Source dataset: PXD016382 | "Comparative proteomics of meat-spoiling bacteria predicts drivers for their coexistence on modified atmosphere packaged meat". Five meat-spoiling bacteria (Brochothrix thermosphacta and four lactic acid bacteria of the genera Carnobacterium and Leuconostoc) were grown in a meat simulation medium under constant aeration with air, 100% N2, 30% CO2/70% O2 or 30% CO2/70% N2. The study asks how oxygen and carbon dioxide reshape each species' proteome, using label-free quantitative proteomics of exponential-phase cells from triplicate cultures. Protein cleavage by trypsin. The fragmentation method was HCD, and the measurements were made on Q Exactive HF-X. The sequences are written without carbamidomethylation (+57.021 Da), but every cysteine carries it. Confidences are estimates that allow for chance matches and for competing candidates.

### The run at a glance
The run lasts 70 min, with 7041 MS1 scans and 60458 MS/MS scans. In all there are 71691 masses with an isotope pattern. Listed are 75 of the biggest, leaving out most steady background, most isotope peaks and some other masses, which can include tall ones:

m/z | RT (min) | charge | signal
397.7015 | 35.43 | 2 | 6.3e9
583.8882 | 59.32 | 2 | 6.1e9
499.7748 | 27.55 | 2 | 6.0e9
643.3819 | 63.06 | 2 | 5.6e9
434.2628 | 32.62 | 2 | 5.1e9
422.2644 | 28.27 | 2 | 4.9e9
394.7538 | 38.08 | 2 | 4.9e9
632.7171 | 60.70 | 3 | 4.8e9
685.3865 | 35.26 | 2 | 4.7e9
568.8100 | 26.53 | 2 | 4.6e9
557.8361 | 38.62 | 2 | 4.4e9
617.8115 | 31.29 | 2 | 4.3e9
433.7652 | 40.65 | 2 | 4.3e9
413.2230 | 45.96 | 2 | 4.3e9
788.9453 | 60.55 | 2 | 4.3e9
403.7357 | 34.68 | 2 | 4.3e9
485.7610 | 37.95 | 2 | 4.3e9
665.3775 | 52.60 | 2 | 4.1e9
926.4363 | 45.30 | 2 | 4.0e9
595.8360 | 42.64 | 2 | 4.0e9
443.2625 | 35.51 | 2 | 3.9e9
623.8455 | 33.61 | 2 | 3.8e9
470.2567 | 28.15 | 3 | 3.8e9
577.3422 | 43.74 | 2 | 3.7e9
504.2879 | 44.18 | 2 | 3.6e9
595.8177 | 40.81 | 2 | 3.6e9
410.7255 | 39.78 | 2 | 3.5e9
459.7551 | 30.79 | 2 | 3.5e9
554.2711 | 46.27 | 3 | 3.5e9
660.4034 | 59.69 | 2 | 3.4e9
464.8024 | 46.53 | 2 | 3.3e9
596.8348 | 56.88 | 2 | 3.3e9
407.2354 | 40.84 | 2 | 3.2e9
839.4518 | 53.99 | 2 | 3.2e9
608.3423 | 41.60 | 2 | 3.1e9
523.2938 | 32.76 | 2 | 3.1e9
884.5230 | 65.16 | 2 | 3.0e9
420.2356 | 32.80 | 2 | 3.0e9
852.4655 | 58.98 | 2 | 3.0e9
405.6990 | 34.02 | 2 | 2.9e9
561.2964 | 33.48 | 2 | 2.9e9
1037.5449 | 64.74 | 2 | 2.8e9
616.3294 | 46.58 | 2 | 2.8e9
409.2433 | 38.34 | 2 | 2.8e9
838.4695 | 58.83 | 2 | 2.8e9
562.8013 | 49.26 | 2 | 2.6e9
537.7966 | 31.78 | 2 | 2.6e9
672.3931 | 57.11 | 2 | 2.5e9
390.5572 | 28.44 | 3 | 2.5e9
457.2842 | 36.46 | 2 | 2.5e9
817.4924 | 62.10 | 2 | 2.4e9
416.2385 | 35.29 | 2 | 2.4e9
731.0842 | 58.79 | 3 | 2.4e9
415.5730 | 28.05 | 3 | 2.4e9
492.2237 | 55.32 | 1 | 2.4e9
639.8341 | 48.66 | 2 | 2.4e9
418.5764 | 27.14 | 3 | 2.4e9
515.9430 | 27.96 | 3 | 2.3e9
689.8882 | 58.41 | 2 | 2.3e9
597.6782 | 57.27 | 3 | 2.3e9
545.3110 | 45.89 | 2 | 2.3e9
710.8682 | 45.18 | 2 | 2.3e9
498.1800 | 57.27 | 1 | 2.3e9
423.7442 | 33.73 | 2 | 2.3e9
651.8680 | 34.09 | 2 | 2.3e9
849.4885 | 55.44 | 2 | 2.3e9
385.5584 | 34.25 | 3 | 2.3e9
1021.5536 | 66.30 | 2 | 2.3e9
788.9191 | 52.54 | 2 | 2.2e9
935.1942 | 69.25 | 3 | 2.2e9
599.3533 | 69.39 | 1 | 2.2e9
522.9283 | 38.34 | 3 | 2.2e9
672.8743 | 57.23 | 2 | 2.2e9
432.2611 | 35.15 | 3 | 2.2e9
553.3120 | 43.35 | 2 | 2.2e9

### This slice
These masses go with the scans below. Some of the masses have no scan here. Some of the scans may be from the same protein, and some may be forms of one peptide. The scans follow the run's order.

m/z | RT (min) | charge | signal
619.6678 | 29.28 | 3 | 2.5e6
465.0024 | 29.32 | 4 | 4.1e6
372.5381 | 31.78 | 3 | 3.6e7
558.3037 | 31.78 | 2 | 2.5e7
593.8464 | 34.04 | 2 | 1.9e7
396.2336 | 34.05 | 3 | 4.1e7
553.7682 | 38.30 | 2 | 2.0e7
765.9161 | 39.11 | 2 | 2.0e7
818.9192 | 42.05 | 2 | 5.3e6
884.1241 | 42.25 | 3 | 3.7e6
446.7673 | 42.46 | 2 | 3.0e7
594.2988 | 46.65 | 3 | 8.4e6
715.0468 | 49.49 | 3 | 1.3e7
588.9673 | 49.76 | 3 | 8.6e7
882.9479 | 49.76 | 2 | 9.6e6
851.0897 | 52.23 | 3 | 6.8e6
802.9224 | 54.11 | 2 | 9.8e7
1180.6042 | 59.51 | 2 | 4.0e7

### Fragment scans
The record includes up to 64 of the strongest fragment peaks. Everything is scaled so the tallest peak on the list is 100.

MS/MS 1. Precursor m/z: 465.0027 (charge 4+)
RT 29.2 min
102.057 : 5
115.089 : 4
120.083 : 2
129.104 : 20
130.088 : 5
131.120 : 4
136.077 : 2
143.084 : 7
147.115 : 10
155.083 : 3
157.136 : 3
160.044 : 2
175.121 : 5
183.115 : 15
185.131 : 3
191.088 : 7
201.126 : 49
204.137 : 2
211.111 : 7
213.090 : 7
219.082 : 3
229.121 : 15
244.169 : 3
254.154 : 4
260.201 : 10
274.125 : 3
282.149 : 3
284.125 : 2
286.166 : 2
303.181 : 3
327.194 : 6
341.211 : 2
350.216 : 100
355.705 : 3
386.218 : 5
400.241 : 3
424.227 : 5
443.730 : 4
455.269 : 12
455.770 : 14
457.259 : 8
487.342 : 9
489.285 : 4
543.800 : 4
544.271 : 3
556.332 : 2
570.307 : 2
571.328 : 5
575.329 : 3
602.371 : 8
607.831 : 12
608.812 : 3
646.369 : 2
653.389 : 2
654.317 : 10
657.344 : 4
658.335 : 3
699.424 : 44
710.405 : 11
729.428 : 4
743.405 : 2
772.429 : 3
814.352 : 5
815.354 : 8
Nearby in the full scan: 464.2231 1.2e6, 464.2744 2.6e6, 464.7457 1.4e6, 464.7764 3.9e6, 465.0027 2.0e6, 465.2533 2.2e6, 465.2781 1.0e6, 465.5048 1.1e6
Peak assignments: 147.115: y1+, 260.201: y2+, 729.428: y6+, 543.800: y9++, 607.831: y11++, 185.131: b2+, 544.271: b5+, 129.104: y1-H2O+, 130.088: y1-NH3+, 157.136: a2+, 102.057: E immonium
Possible peptides: {"IAETEVGANDKPEKDIK": "90%"}
Protein: Peptidyl-prolyl cis-trans isomerase (CNY62_12200, A0A1D2KVU9)

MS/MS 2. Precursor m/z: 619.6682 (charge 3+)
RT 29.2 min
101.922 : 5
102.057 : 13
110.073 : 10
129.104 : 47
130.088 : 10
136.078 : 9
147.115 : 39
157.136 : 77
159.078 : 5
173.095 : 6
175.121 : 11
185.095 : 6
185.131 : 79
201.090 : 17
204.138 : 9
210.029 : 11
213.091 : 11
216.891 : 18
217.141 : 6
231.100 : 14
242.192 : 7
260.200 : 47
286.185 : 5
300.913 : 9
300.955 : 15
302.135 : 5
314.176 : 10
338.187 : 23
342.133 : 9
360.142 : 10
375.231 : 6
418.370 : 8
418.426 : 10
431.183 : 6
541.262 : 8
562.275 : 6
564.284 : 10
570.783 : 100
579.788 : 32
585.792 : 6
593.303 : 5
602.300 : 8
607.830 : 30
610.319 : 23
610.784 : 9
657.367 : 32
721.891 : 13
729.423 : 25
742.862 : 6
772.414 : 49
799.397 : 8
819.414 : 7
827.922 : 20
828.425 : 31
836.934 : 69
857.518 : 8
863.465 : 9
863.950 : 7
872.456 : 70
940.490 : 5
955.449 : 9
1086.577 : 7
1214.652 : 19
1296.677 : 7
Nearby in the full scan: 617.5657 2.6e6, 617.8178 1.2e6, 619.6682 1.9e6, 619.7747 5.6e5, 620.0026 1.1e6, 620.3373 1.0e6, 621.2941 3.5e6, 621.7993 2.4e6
The same neutral mass as scan 1, in a different charge state and at about the same time. Recurring here: that scan's b2+, y1+, y2+, y6+ and y11++.
Peak assignments: 147.115: y1+, 260.200: y2+, 375.231: y3+, 729.423: y6+, 857.518: y7+, 1214.652: y11+, 607.830: y11++, 657.367: y12++, 721.891: y13++, 772.414: y14++, 836.934: y15++, 872.456: y16++, 185.131: b2+, 314.176: b3+, 799.397: b15++, 129.104: y1-H2O+, 130.088: y1-NH3+, 242.192: y2-H2O+, 827.922: y15-H2O++, 828.425: y15-NH3++, 863.950: y16-NH3++, 157.136: a2+, 286.185: a3+, 173.095: internal-AE-CO, 201.090: internal-AE, 213.091: internal-ET-H2O, 231.100: internal-ET, 342.133: internal-ETE-H2O, 360.142: internal-ETE, 431.183: internal-AETE, 102.057: E immonium
Possible peptides: {"IAETEVGANDKPEKDIK": "99%"}
Protein: Peptidyl-prolyl cis-trans isomerase (CNY62_12200, A0A1D2KVU9)

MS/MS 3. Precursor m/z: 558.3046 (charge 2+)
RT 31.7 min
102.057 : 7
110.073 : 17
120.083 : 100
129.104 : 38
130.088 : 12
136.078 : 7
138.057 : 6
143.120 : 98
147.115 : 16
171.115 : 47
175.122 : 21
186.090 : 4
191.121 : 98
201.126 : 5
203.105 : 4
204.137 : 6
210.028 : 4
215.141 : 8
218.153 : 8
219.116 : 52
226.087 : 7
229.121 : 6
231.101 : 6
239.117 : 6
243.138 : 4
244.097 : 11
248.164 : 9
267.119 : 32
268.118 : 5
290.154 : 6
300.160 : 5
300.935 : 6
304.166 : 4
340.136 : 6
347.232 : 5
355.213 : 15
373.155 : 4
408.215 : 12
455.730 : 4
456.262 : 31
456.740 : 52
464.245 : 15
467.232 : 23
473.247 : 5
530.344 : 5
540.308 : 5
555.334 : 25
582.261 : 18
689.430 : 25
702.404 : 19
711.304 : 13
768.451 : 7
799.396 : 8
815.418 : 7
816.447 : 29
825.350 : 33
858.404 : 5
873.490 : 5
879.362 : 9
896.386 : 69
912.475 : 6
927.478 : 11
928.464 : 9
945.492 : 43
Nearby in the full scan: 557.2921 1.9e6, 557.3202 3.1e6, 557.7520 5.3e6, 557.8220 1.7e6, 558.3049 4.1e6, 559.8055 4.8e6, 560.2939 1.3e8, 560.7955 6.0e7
Peak assignments: 147.115: y1+, 218.153: y2+, 355.213: y3+, 456.262: y4+, 555.334: y5+, 702.404: y6+, 816.447: y7+, 945.492: y8+, 473.247: y8++, 171.115: b2+, 300.160: b3+, 129.104: y1-H2O+, 130.088: y1-NH3+, 201.126: y2-NH3+, 927.478: y8-H2O+, 928.464: y8-NH3+, 464.245: y8-H2O++, 143.120: a2+, 226.087: internal-EN-H2O, 229.121: internal-VE, 239.117: internal-TH, 244.097: internal-EN, 102.057: E immonium, 110.073: H immonium, 120.083: F immonium
Possible peptides: {"AVENFVTHAK": "99%"}
Protein: Peptidyl-prolyl cis-trans isomerase (CNY62_12200, A0A1D2KVU9)
Probably mixed in: AFANEDYER [z=2] - 175.122: y1+, 219.116: b2+, 290.154: b3+, 304.166: y2+, 467.232: y3+, 582.261: y4+, 711.304: y5+, 825.350: y6+, 896.386: y7+

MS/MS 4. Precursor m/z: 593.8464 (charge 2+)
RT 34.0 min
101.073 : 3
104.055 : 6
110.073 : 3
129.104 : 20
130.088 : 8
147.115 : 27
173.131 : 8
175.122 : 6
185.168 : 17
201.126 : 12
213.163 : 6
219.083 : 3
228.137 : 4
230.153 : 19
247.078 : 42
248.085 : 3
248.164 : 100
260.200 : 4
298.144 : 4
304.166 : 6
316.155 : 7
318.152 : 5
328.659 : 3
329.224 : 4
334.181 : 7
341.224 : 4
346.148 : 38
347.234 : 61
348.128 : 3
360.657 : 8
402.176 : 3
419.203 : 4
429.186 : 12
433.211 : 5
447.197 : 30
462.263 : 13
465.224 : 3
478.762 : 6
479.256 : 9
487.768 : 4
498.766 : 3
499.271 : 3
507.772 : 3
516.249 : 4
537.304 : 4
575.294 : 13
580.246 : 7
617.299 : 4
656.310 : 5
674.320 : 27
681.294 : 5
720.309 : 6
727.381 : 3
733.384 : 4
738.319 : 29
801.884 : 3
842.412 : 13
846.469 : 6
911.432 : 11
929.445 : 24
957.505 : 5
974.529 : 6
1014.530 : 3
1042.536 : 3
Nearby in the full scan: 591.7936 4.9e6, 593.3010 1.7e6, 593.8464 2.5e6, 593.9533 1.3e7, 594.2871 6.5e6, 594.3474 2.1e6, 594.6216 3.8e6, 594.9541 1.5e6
Peak assignments: 147.115: y1+, 733.384: y6+, 846.469: y7+, 974.529: y8+, 487.768: y8++, 537.304: y9++, 213.163: b2+, 341.224: b3+, 129.104: y1-H2O+, 130.088: y1-NH3+, 957.505: y8-NH3+, 478.762: y8-H2O++, 479.256: y8-NH3++, 185.168: a2+, 101.073: Q immonium
Possible peptides: {"LVQLDDKVEK": "90%"}
Protein: Peptidyl-prolyl cis-trans isomerase (CNY62_12200, A0A1D2KVU9)

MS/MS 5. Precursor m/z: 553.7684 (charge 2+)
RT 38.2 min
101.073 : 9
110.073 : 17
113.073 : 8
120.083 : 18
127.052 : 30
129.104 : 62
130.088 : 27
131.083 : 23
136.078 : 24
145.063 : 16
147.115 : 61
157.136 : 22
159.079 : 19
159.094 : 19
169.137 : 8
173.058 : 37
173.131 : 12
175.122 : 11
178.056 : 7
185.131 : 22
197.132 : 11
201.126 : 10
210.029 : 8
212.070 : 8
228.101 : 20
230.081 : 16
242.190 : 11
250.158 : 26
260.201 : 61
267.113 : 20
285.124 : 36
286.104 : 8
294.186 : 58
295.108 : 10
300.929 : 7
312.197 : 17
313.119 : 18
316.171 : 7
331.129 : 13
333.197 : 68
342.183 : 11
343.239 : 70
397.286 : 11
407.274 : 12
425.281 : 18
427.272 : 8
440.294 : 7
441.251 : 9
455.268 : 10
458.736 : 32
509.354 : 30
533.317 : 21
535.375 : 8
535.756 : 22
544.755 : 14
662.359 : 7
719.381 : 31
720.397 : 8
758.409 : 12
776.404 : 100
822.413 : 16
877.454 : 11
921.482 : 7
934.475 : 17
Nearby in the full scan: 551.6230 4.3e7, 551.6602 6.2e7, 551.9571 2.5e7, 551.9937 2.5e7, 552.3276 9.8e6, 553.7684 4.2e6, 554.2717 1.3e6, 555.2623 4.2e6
Peak assignments: 147.115: y1+, 333.197: y2+, 533.317: y4+, 662.359: y5+, 719.381: y6+, 776.404: y7+, 877.454: y8+, 934.475: y9+, 173.058: b2+, 230.081: b3+, 331.129: b4+, 129.104: y1-H2O+, 130.088: y1-NH3+, 316.171: y2-NH3+, 458.736: y9-H2O++, 212.070: b3-H2O+, 313.119: b4-H2O+, 145.063: a2+, 159.094: W immonium
Possible peptides: {"GDGTGGESIWK": "99%"}
Protein: Peptidyl-prolyl cis-trans isomerase (CNY62_12200, A0A1D2KVU9)

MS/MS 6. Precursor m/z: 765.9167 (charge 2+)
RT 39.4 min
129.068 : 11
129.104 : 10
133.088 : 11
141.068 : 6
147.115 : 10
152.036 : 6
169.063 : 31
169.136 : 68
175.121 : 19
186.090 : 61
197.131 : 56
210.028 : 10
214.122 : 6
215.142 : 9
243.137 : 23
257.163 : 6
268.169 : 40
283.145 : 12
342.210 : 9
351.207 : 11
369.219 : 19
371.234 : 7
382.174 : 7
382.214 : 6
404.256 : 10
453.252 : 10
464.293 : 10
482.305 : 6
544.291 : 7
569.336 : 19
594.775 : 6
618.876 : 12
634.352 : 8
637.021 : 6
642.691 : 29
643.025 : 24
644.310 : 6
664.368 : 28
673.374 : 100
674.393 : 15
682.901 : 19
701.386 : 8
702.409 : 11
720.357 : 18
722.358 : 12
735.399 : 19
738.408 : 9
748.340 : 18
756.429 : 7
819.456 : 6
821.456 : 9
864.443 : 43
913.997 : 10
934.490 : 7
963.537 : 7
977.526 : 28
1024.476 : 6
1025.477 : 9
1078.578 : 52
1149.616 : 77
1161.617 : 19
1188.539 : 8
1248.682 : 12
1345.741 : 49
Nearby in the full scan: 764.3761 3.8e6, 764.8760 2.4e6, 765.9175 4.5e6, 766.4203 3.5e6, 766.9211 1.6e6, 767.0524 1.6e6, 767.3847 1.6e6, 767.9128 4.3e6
Peak assignments: 147.115: y1+, 404.256: y4+, 634.352: y6+, 735.399: y7+, 864.443: y8+, 977.526: y9+, 1078.578: y10+, 1149.616: y11+, 1248.682: y12+, 1345.741: y13+, 673.374: y13++, 186.090: b2+, 283.145: b3+, 382.214: b4+, 453.252: b5+, 129.104: y1-H2O+, 664.368: y13-H2O++, 169.063: b2-NH3+, 169.136: internal-PV-CO, 197.131: internal-PV, 215.142: internal-TI, 243.137: internal-IE, 268.169: internal-PVA, 369.219: internal-PVAT, 482.305: internal-PVATI
Possible peptides: {"GQPVATIETTEGTVK": "99%"}
Protein: Peptidyl-prolyl cis-trans isomerase (CNY62_12200, A0A1D2KVU9)

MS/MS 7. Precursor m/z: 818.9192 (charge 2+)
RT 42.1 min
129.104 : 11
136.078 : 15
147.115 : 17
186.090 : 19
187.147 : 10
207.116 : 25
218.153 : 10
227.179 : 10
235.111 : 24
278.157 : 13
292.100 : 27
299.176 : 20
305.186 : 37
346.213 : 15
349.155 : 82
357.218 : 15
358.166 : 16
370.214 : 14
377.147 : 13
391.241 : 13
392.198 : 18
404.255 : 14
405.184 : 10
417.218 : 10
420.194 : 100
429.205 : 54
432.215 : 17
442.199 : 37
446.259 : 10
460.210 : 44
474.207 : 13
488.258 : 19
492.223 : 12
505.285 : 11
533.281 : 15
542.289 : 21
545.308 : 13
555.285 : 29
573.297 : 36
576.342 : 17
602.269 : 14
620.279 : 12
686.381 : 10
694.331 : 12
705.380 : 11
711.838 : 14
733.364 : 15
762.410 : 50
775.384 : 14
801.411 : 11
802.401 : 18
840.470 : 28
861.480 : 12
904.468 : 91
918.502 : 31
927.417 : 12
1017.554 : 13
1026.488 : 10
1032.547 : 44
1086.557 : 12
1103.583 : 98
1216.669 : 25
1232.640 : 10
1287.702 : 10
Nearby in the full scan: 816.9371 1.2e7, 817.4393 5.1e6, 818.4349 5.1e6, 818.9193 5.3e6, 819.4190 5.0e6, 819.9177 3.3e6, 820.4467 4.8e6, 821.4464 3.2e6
Peak assignments: 147.115: y1+, 694.331: y7+, 904.468: y9+, 1017.554: y10+, 1232.640: y12+, 292.100: b3+, 405.184: b4+, 492.223: b5+, 620.279: b6+, 733.364: b7+, 129.104: y1-H2O+, 840.470: y9-CH4SO+, 474.207: b5-H2O+, 602.269: b6-H2O+
Possible peptides: {"SGM[Oxidation]LSQIPLGAM[Oxidation]GNTK": "99%"}
Protein: 3-oxoacyl-[acyl-carrier-protein] reductase (fabG, A0A1D2K7E9)
Probably mixed in: AYNAIANGVGETAVSAK [z=2] - 218.153: y2+, 235.111: b2+, 305.186: y3+, 349.155: b3+, 404.255: y4+, 420.194: b4+, 533.281: b5+, 576.342: y6+, 762.410: y8+, 775.384: b8+, 861.480: y9+, 918.502: y10+, 1032.547: y11+, 1103.583: y12+, 1216.669: y13+, 1287.702: y14+

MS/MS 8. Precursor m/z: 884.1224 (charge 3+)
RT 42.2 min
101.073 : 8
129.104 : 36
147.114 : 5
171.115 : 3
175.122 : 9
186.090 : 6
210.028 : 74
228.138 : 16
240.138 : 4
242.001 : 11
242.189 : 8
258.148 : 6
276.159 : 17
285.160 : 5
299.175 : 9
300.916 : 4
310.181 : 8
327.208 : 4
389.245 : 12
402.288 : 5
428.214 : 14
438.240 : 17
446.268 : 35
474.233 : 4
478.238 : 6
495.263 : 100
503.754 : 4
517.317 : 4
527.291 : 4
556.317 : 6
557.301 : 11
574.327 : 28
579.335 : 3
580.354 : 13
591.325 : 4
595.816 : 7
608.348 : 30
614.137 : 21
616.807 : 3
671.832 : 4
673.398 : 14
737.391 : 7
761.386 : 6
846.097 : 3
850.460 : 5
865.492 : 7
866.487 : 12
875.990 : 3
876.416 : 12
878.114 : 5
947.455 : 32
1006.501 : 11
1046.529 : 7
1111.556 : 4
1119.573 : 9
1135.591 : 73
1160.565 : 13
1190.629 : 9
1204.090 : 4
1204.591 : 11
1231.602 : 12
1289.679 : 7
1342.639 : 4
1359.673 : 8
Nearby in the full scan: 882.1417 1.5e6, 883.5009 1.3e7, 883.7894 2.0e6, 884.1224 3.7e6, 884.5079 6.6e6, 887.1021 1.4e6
Peak assignments: 175.122: y1+, 402.288: y3+, 517.317: y4+, 761.386: y6+, 876.416: y7+, 947.455: y8+, 474.233: y8++, 1046.529: y9+, 1160.565: y10+, 1231.602: y11+, 1359.673: y12+, 1204.090: y22++, 242.189: b2+, 591.325: b5+, 1006.501: b9+, 503.754: b9++, 1119.573: b10+, 1190.629: b11+, 595.816: b11++, 1289.679: b12+, 1342.639: y12-NH3+, 671.832: y12-NH3++, 101.073: Q immonium, 1204.591: y22++ 13C
Possible peptides: {"IKADYNTEAIAVQANVADEDDVKR isolated at M+2": "98%"}
Protein: 3-oxoacyl-[acyl-carrier-protein] reductase (fabG, A0A1D2K7E9)

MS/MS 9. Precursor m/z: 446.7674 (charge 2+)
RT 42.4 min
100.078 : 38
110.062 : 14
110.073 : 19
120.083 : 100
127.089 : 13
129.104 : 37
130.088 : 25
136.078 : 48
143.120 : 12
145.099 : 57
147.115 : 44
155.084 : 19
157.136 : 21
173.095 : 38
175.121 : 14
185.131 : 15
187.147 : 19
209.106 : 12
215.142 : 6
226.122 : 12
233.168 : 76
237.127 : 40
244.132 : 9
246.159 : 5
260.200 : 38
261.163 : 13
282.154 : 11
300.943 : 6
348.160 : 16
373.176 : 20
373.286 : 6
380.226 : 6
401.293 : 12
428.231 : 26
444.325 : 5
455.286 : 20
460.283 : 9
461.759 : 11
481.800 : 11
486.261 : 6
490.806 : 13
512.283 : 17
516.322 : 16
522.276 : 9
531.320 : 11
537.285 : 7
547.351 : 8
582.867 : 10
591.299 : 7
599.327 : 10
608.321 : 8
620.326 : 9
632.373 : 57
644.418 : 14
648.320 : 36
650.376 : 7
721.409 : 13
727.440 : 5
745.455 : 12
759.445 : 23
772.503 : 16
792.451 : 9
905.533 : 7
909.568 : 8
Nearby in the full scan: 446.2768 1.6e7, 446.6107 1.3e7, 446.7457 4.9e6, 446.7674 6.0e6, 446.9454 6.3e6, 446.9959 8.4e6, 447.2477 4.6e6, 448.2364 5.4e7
Peak assignments: 147.115: y1+, 260.200: y2+, 460.283: y4+, 531.320: y5+, 632.373: y6+, 745.455: y7+, 261.163: b2+, 129.104: y1-H2O+, 130.088: y1-NH3+, 727.440: y7-H2O+, 233.168: a2+, 226.122: internal-TAA-H2O, 244.132: internal-TAA, 373.176: internal-TAAE, 120.083: F immonium
Possible peptides: {"FLTAAEIK": "99%"}
Protein: Peptidyl-prolyl cis-trans isomerase (CNY62_12200, A0A1D2KVU9)
Probably mixed in: VRGDYGITYDKDILR [z=4] - 175.121: y1+, 401.293: y3+, 428.231: b4+, 516.322: y4+, 591.299: b5+, 644.418: y5+, 648.320: b6+, 759.445: y6+

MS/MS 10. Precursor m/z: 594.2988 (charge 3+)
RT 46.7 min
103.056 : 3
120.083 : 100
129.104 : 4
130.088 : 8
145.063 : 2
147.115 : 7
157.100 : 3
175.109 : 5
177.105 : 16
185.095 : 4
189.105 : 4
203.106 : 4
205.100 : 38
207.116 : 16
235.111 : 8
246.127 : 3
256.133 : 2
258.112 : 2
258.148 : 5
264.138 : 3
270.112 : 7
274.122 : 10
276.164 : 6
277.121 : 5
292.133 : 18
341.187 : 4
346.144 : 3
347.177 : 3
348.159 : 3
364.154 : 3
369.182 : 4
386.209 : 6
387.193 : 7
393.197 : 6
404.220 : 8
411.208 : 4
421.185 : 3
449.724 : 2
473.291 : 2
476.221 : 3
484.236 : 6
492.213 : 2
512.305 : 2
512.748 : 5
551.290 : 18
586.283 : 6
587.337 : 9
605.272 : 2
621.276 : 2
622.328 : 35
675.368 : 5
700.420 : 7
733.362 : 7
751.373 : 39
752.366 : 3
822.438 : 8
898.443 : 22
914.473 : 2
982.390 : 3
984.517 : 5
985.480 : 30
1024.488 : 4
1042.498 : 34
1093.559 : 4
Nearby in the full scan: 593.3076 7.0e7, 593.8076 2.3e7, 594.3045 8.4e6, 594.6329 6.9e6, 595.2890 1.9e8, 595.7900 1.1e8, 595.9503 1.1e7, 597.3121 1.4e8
Peak assignments: 473.291: y4+, 587.337: y5+, 700.420: y6+, 347.177: b3+, 476.221: b4+, 605.272: b5+, 982.390: b8+, 120.083: F immonium
Possible peptides: {"M[Oxidation]KAEEFDDVINANLR": "90%"}
Protein: 3-oxoacyl-[acyl-carrier-protein] reductase (fabG, A0A1D2K7E9)
Probably mixed in: FGSFEAFQEK [z=2] - 147.115: y1+, 205.100: b2+, 292.133: b3+, 404.220: y3+, 551.290: y4+, 622.328: y5+, 751.373: y6+, 898.443: y7+, 1042.498: y9+

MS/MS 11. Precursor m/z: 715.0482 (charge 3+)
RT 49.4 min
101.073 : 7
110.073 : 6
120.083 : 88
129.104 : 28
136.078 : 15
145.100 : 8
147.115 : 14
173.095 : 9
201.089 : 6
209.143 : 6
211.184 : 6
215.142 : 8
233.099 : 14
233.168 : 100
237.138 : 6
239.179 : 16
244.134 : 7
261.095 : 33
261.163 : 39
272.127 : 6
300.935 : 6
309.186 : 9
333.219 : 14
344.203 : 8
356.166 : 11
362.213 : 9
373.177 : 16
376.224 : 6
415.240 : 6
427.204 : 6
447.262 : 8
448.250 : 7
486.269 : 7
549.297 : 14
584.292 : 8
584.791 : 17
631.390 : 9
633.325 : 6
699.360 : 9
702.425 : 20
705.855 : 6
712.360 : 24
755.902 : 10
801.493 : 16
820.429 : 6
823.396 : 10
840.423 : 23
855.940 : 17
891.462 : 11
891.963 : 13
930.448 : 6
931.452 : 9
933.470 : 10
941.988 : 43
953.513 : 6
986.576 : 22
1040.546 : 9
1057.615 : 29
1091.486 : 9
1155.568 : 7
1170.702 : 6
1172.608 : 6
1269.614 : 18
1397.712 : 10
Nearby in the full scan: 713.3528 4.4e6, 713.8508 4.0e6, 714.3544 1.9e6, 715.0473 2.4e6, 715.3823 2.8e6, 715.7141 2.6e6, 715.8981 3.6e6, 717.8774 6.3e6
Peak assignments: 147.115: y1+, 333.219: y3+, 448.250: y4+, 549.297: y5+, 712.360: y6+, 840.423: y7+, 953.513: y8+, 1040.546: y9+, 1155.568: y10+, 1269.614: y11+, 1397.712: y12+, 699.360: y12++, 755.902: y13++, 820.429: y14++, 855.940: y15++, 891.462: y16++, 941.988: y17++, 261.163: b2+, 362.213: b3+, 129.104: y1-H2O+, 823.396: y7-NH3+, 933.470: y17-NH3++, 344.203: b3-H2O+, 415.240: b4-H2O+, 1172.608: b11-H2O+, 233.168: a2+, 145.100: internal-TA-CO, 173.095: internal-TA, 201.089: internal-AE, 215.142: internal-LT, 244.134: internal-TAA, 272.127: internal-AAE, 373.177: internal-TAAE, 101.073: Q immonium, 120.083: F immonium, 136.078: Y immonium, 891.963: y16++ 13C
Possible peptides: {"FLTAAEIKNDSIQYTDSVK": "99%"}
Protein: Peptidyl-prolyl cis-trans isomerase (CNY62_12200, A0A1D2KVU9)
Probably mixed in: EMIAGQVAALATQK [z=2] - 261.095: b2+, 376.224: y3+, 447.262: y4+, 631.390: y6+, 702.425: y7+, 801.493: y8+, 986.576: y10+, 1057.615: y11+, 1170.702: y12+

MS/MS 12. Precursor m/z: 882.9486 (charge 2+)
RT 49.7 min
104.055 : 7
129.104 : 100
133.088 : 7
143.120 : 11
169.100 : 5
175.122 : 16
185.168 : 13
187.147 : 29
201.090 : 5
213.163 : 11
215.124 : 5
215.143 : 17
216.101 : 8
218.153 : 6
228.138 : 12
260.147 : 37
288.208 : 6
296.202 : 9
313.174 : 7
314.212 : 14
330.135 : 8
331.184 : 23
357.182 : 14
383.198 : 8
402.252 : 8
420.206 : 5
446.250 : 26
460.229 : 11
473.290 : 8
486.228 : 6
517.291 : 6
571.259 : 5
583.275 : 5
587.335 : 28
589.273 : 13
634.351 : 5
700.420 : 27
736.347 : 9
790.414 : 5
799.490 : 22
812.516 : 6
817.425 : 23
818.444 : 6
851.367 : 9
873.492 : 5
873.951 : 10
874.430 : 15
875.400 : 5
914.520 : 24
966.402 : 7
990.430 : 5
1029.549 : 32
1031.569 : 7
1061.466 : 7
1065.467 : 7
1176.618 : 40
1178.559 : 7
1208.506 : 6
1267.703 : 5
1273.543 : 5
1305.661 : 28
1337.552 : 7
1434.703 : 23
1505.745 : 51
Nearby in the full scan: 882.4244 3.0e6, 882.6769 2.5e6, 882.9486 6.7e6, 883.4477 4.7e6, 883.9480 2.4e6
Compared with scan 10, this peptide measures about 15.99 Da lighter. Shared peaks include that scan's y4+, y5+ and y6+. Shifted by that mass: that scan's b3+ to 331.184, b4+ to 460.229, b5+ to 589.273, b8+ to 966.402.
Peak assignments: 175.122: y1+, 288.208: y2+, 402.252: y3+, 473.290: y4+, 587.335: y5+, 700.420: y6+, 799.490: y7+, 914.520: y8+, 1029.549: y9+, 1176.618: y10+, 1305.661: y11+, 1434.703: y12+, 1505.745: y13+, 817.425: y14++, 260.147: b2+, 331.184: b3+, 460.229: b4+, 589.273: b5+, 736.347: b6+, 851.367: b7+, 966.402: b8+, 1065.467: b9+, 1178.559: b10+, 313.174: b3-H2O+, 571.259: b5-H2O+, 874.430: precursor-NH3++, 185.168: internal-VI-CO, 201.090: internal-AE, 213.163: internal-VI, 228.138: internal-IN, 330.135: internal-AEE, 104.055: M immonium
Possible peptides: {"MKAEEFDDVINANLR": "99%"}
Protein: 3-oxoacyl-[acyl-carrier-protein] reductase (fabG, A0A1D2K7E9)

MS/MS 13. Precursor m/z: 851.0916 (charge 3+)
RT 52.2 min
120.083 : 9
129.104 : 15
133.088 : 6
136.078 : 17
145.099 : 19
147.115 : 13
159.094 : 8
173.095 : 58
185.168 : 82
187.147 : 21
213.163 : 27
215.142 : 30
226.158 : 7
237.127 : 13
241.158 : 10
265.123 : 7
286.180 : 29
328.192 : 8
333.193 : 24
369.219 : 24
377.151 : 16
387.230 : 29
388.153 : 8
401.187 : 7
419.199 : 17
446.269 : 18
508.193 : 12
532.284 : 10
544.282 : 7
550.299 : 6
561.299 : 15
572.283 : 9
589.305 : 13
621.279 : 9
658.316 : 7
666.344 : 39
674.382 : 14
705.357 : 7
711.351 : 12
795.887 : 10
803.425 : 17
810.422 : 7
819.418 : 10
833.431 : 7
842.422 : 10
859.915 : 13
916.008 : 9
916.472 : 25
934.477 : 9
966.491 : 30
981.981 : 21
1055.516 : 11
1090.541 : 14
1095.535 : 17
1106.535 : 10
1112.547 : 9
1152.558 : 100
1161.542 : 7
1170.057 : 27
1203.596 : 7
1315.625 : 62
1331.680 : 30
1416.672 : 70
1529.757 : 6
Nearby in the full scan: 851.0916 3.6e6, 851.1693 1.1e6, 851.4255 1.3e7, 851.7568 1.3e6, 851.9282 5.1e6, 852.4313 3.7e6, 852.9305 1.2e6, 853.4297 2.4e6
Relative to scan 5, this peptide measures about 1444.73 Da heavier. The peaks in common include scan 5's y1+, y2+ and y9+.
Peak assignments: 147.115: y1+, 333.193: y2+, 934.477: y9+, 1106.535: y11+, 1331.680: y13+, 666.344: y13++, 795.887: y16++, 859.915: y17++, 981.981: y19++, 1055.516: y20++, 1112.547: y21++, 1170.057: y22++, 213.163: b2+, 328.192: b3+, 589.305: b5+, 833.431: b7+, 129.104: y1-H2O+, 1161.542: y22-NH3++, 572.283: b5-NH3+, 185.168: a2+, 377.151: internal-DNF, 388.153: internal-QSGD, 508.193: internal-DNFM, 120.083: F immonium, 159.094: W immonium
Possible peptides: {"VIDNFMIQSGDPKGDGTGGESIWK": "90%"}
Protein: Peptidyl-prolyl cis-trans isomerase (CNY62_12200, A0A1D2KVU9)
Probably mixed in: TAITYGEYELDLGEK [z=2] - 173.095: b2+, 286.180: b3+, 387.230: b4+, 446.269: y4+, 550.299: b5+, 561.299: y5+, 674.382: y6+, 803.425: y7+, 966.491: y8+, 1095.535: y9+, 1152.558: y10+, 1315.625: y11+, 1416.672: y12+, 1529.757: y13+

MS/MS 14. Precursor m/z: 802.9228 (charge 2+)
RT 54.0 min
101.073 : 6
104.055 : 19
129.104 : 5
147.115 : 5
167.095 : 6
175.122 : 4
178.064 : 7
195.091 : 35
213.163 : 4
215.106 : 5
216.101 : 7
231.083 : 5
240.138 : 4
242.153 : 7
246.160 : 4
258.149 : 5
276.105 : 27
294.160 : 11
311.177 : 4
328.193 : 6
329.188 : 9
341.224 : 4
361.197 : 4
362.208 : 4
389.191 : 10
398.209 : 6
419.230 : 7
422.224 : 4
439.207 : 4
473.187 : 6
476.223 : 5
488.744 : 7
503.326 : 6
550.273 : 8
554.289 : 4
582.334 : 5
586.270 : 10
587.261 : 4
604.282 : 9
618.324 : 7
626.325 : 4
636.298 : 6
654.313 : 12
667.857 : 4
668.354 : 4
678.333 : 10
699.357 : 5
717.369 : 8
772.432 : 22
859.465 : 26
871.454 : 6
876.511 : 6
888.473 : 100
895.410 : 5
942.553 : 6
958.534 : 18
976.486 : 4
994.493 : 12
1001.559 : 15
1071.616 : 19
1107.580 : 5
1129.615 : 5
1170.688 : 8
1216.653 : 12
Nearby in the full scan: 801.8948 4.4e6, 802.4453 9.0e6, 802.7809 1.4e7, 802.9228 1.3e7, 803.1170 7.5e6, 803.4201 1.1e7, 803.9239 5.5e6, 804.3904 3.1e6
Peak assignments: 147.115: y1+, 362.208: y3+, 419.230: y4+, 550.273: y5+, 678.333: y7+, 888.473: y9+, 1001.559: y10+, 1129.615: y11+, 1216.653: y12+, 276.105: b3+, 389.191: b4+, 476.223: b5+, 604.282: b6+, 717.369: b7+, 129.104: y1-H2O+, 871.454: y9-NH3+, 586.270: b6-H2O+, 587.261: b6-NH3+, 699.357: b7-H2O+, 361.197: a4+, 216.101: internal-SQ, 242.153: internal-QI, 311.177: internal-LSQ-H2O, 329.188: internal-LSQ, 101.073: Q immonium, 104.055: M immonium
Possible peptides: {"SGMLSQIPLGAMGNTK": "99%"}
Protein: 3-oxoacyl-[acyl-carrier-protein] reductase (fabG, A0A1D2K7E9)

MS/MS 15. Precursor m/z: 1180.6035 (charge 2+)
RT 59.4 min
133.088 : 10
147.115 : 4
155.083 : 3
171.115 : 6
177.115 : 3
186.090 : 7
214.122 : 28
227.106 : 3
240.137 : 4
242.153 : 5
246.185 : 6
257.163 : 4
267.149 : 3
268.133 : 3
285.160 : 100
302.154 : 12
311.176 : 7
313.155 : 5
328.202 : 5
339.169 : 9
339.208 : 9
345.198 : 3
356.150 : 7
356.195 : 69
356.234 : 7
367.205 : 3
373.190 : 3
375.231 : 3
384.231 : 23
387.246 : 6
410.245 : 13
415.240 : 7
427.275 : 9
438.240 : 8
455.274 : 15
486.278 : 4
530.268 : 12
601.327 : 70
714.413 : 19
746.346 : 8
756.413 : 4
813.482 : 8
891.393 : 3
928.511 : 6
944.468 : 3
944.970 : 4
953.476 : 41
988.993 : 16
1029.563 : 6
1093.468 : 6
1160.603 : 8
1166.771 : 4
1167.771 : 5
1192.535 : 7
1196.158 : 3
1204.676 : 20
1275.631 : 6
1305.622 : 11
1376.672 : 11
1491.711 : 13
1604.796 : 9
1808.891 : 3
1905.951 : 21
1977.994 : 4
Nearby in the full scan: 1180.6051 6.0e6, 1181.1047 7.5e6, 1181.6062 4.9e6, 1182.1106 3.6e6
Peak assignments: 147.115: y1+, 246.185: y2+, 375.231: y3+, 601.327: y5+, 714.413: y6+, 813.482: y7+, 928.511: y8+, 1029.563: y9+, 1160.603: y10+, 1275.631: y11+, 1376.672: y12+, 1491.711: y13+, 1604.796: y14+, 1808.891: y16+, 1905.951: y17+, 953.476: y17++, 988.993: y18++, 214.122: b2+, 285.160: b3+, 384.231: b4+, 756.413: b8+, 944.468: y17-H2O++, 944.970: y17-NH3++, 267.149: b3-H2O+, 268.133: b3-NH3+, 367.205: b4-NH3+, 438.240: b5-NH3+, 257.163: a3+, 356.234: a4+, 155.083: internal-PG, 171.115: internal-AV, 186.090: internal-NA, 227.106: internal-PE, 242.153: internal-AVA, 302.154: internal-PGF, 339.208: internal-AVAP, 356.150: internal-PEE, 356.195: internal-NAVA, 373.190: internal-APGF, 415.240: internal-PGFI, 530.268: internal-PGFID
Possible peptides: {"VNAVAPGFIDTDMTDVLPEEVK": "99%"}
Protein: 3-oxoacyl-[acyl-carrier-protein] reductase (fabG, A0A1D2K7E9)

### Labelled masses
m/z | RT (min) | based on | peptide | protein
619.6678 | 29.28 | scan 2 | IAETEVGANDKPEKDIK | Peptidyl-prolyl cis-trans isomerase (A0A1D2KVU9)
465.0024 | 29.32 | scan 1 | IAETEVGANDKPEKDIK | Peptidyl-prolyl cis-trans isomerase (A0A1D2KVU9)
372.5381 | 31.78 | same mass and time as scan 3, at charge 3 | AVENFVTHAK | Peptidyl-prolyl cis-trans isomerase (A0A1D2KVU9)
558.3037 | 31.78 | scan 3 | AVENFVTHAK | Peptidyl-prolyl cis-trans isomerase (A0A1D2KVU9)
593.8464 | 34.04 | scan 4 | LVQLDDKVEK | Peptidyl-prolyl cis-trans isomerase (A0A1D2KVU9)
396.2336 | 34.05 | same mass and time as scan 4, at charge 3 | LVQLDDKVEK | Peptidyl-prolyl cis-trans isomerase (A0A1D2KVU9)
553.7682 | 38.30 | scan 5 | GDGTGGESIWK | Peptidyl-prolyl cis-trans isomerase (A0A1D2KVU9)
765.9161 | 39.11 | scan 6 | GQPVATIETTEGTVK | Peptidyl-prolyl cis-trans isomerase (A0A1D2KVU9)
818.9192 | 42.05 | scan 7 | SGM[Oxidation]LSQIPLGAM[Oxidation]GNTK | fabG
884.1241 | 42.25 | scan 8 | IKADYNTEAIAVQANVADEDDVKR isolated at M+2 | fabG
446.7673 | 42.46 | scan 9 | FLTAAEIK | Peptidyl-prolyl cis-trans isomerase (A0A1D2KVU9)
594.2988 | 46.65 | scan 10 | M[Oxidation]KAEEFDDVINANLR | fabG
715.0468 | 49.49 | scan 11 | FLTAAEIKNDSIQYTDSVK | Peptidyl-prolyl cis-trans isomerase (A0A1D2KVU9)
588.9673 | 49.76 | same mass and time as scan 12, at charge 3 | MKAEEFDDVINANLR | fabG
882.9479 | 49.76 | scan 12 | MKAEEFDDVINANLR | fabG
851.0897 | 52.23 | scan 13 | VIDNFMIQSGDPKGDGTGGESIWK | Peptidyl-prolyl cis-trans isomerase (A0A1D2KVU9)
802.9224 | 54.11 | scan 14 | SGMLSQIPLGAMGNTK | fabG
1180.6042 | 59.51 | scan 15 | VNAVAPGFIDTDMTDVLPEEVK | fabG

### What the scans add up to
- Scans 1, 2, 3, 4, 5, 6, 9, 11 and 13: 8 peptides of Peptidyl-prolyl cis-trans isomerase (CNY62_12200, A0A1D2KVU9). These scans cover residues 48-72, 83-92, 104-127, 166-184 and 216-232 of its 240 residues.
- Scans 7, 8, 10, 12, 14 and 15: 4 peptides of 3-oxoacyl-[acyl-carrier-protein] reductase (fabG, A0A1D2K7E9). These scans cover residues 50-73, 103-117 and 181-218 of its 248 residues.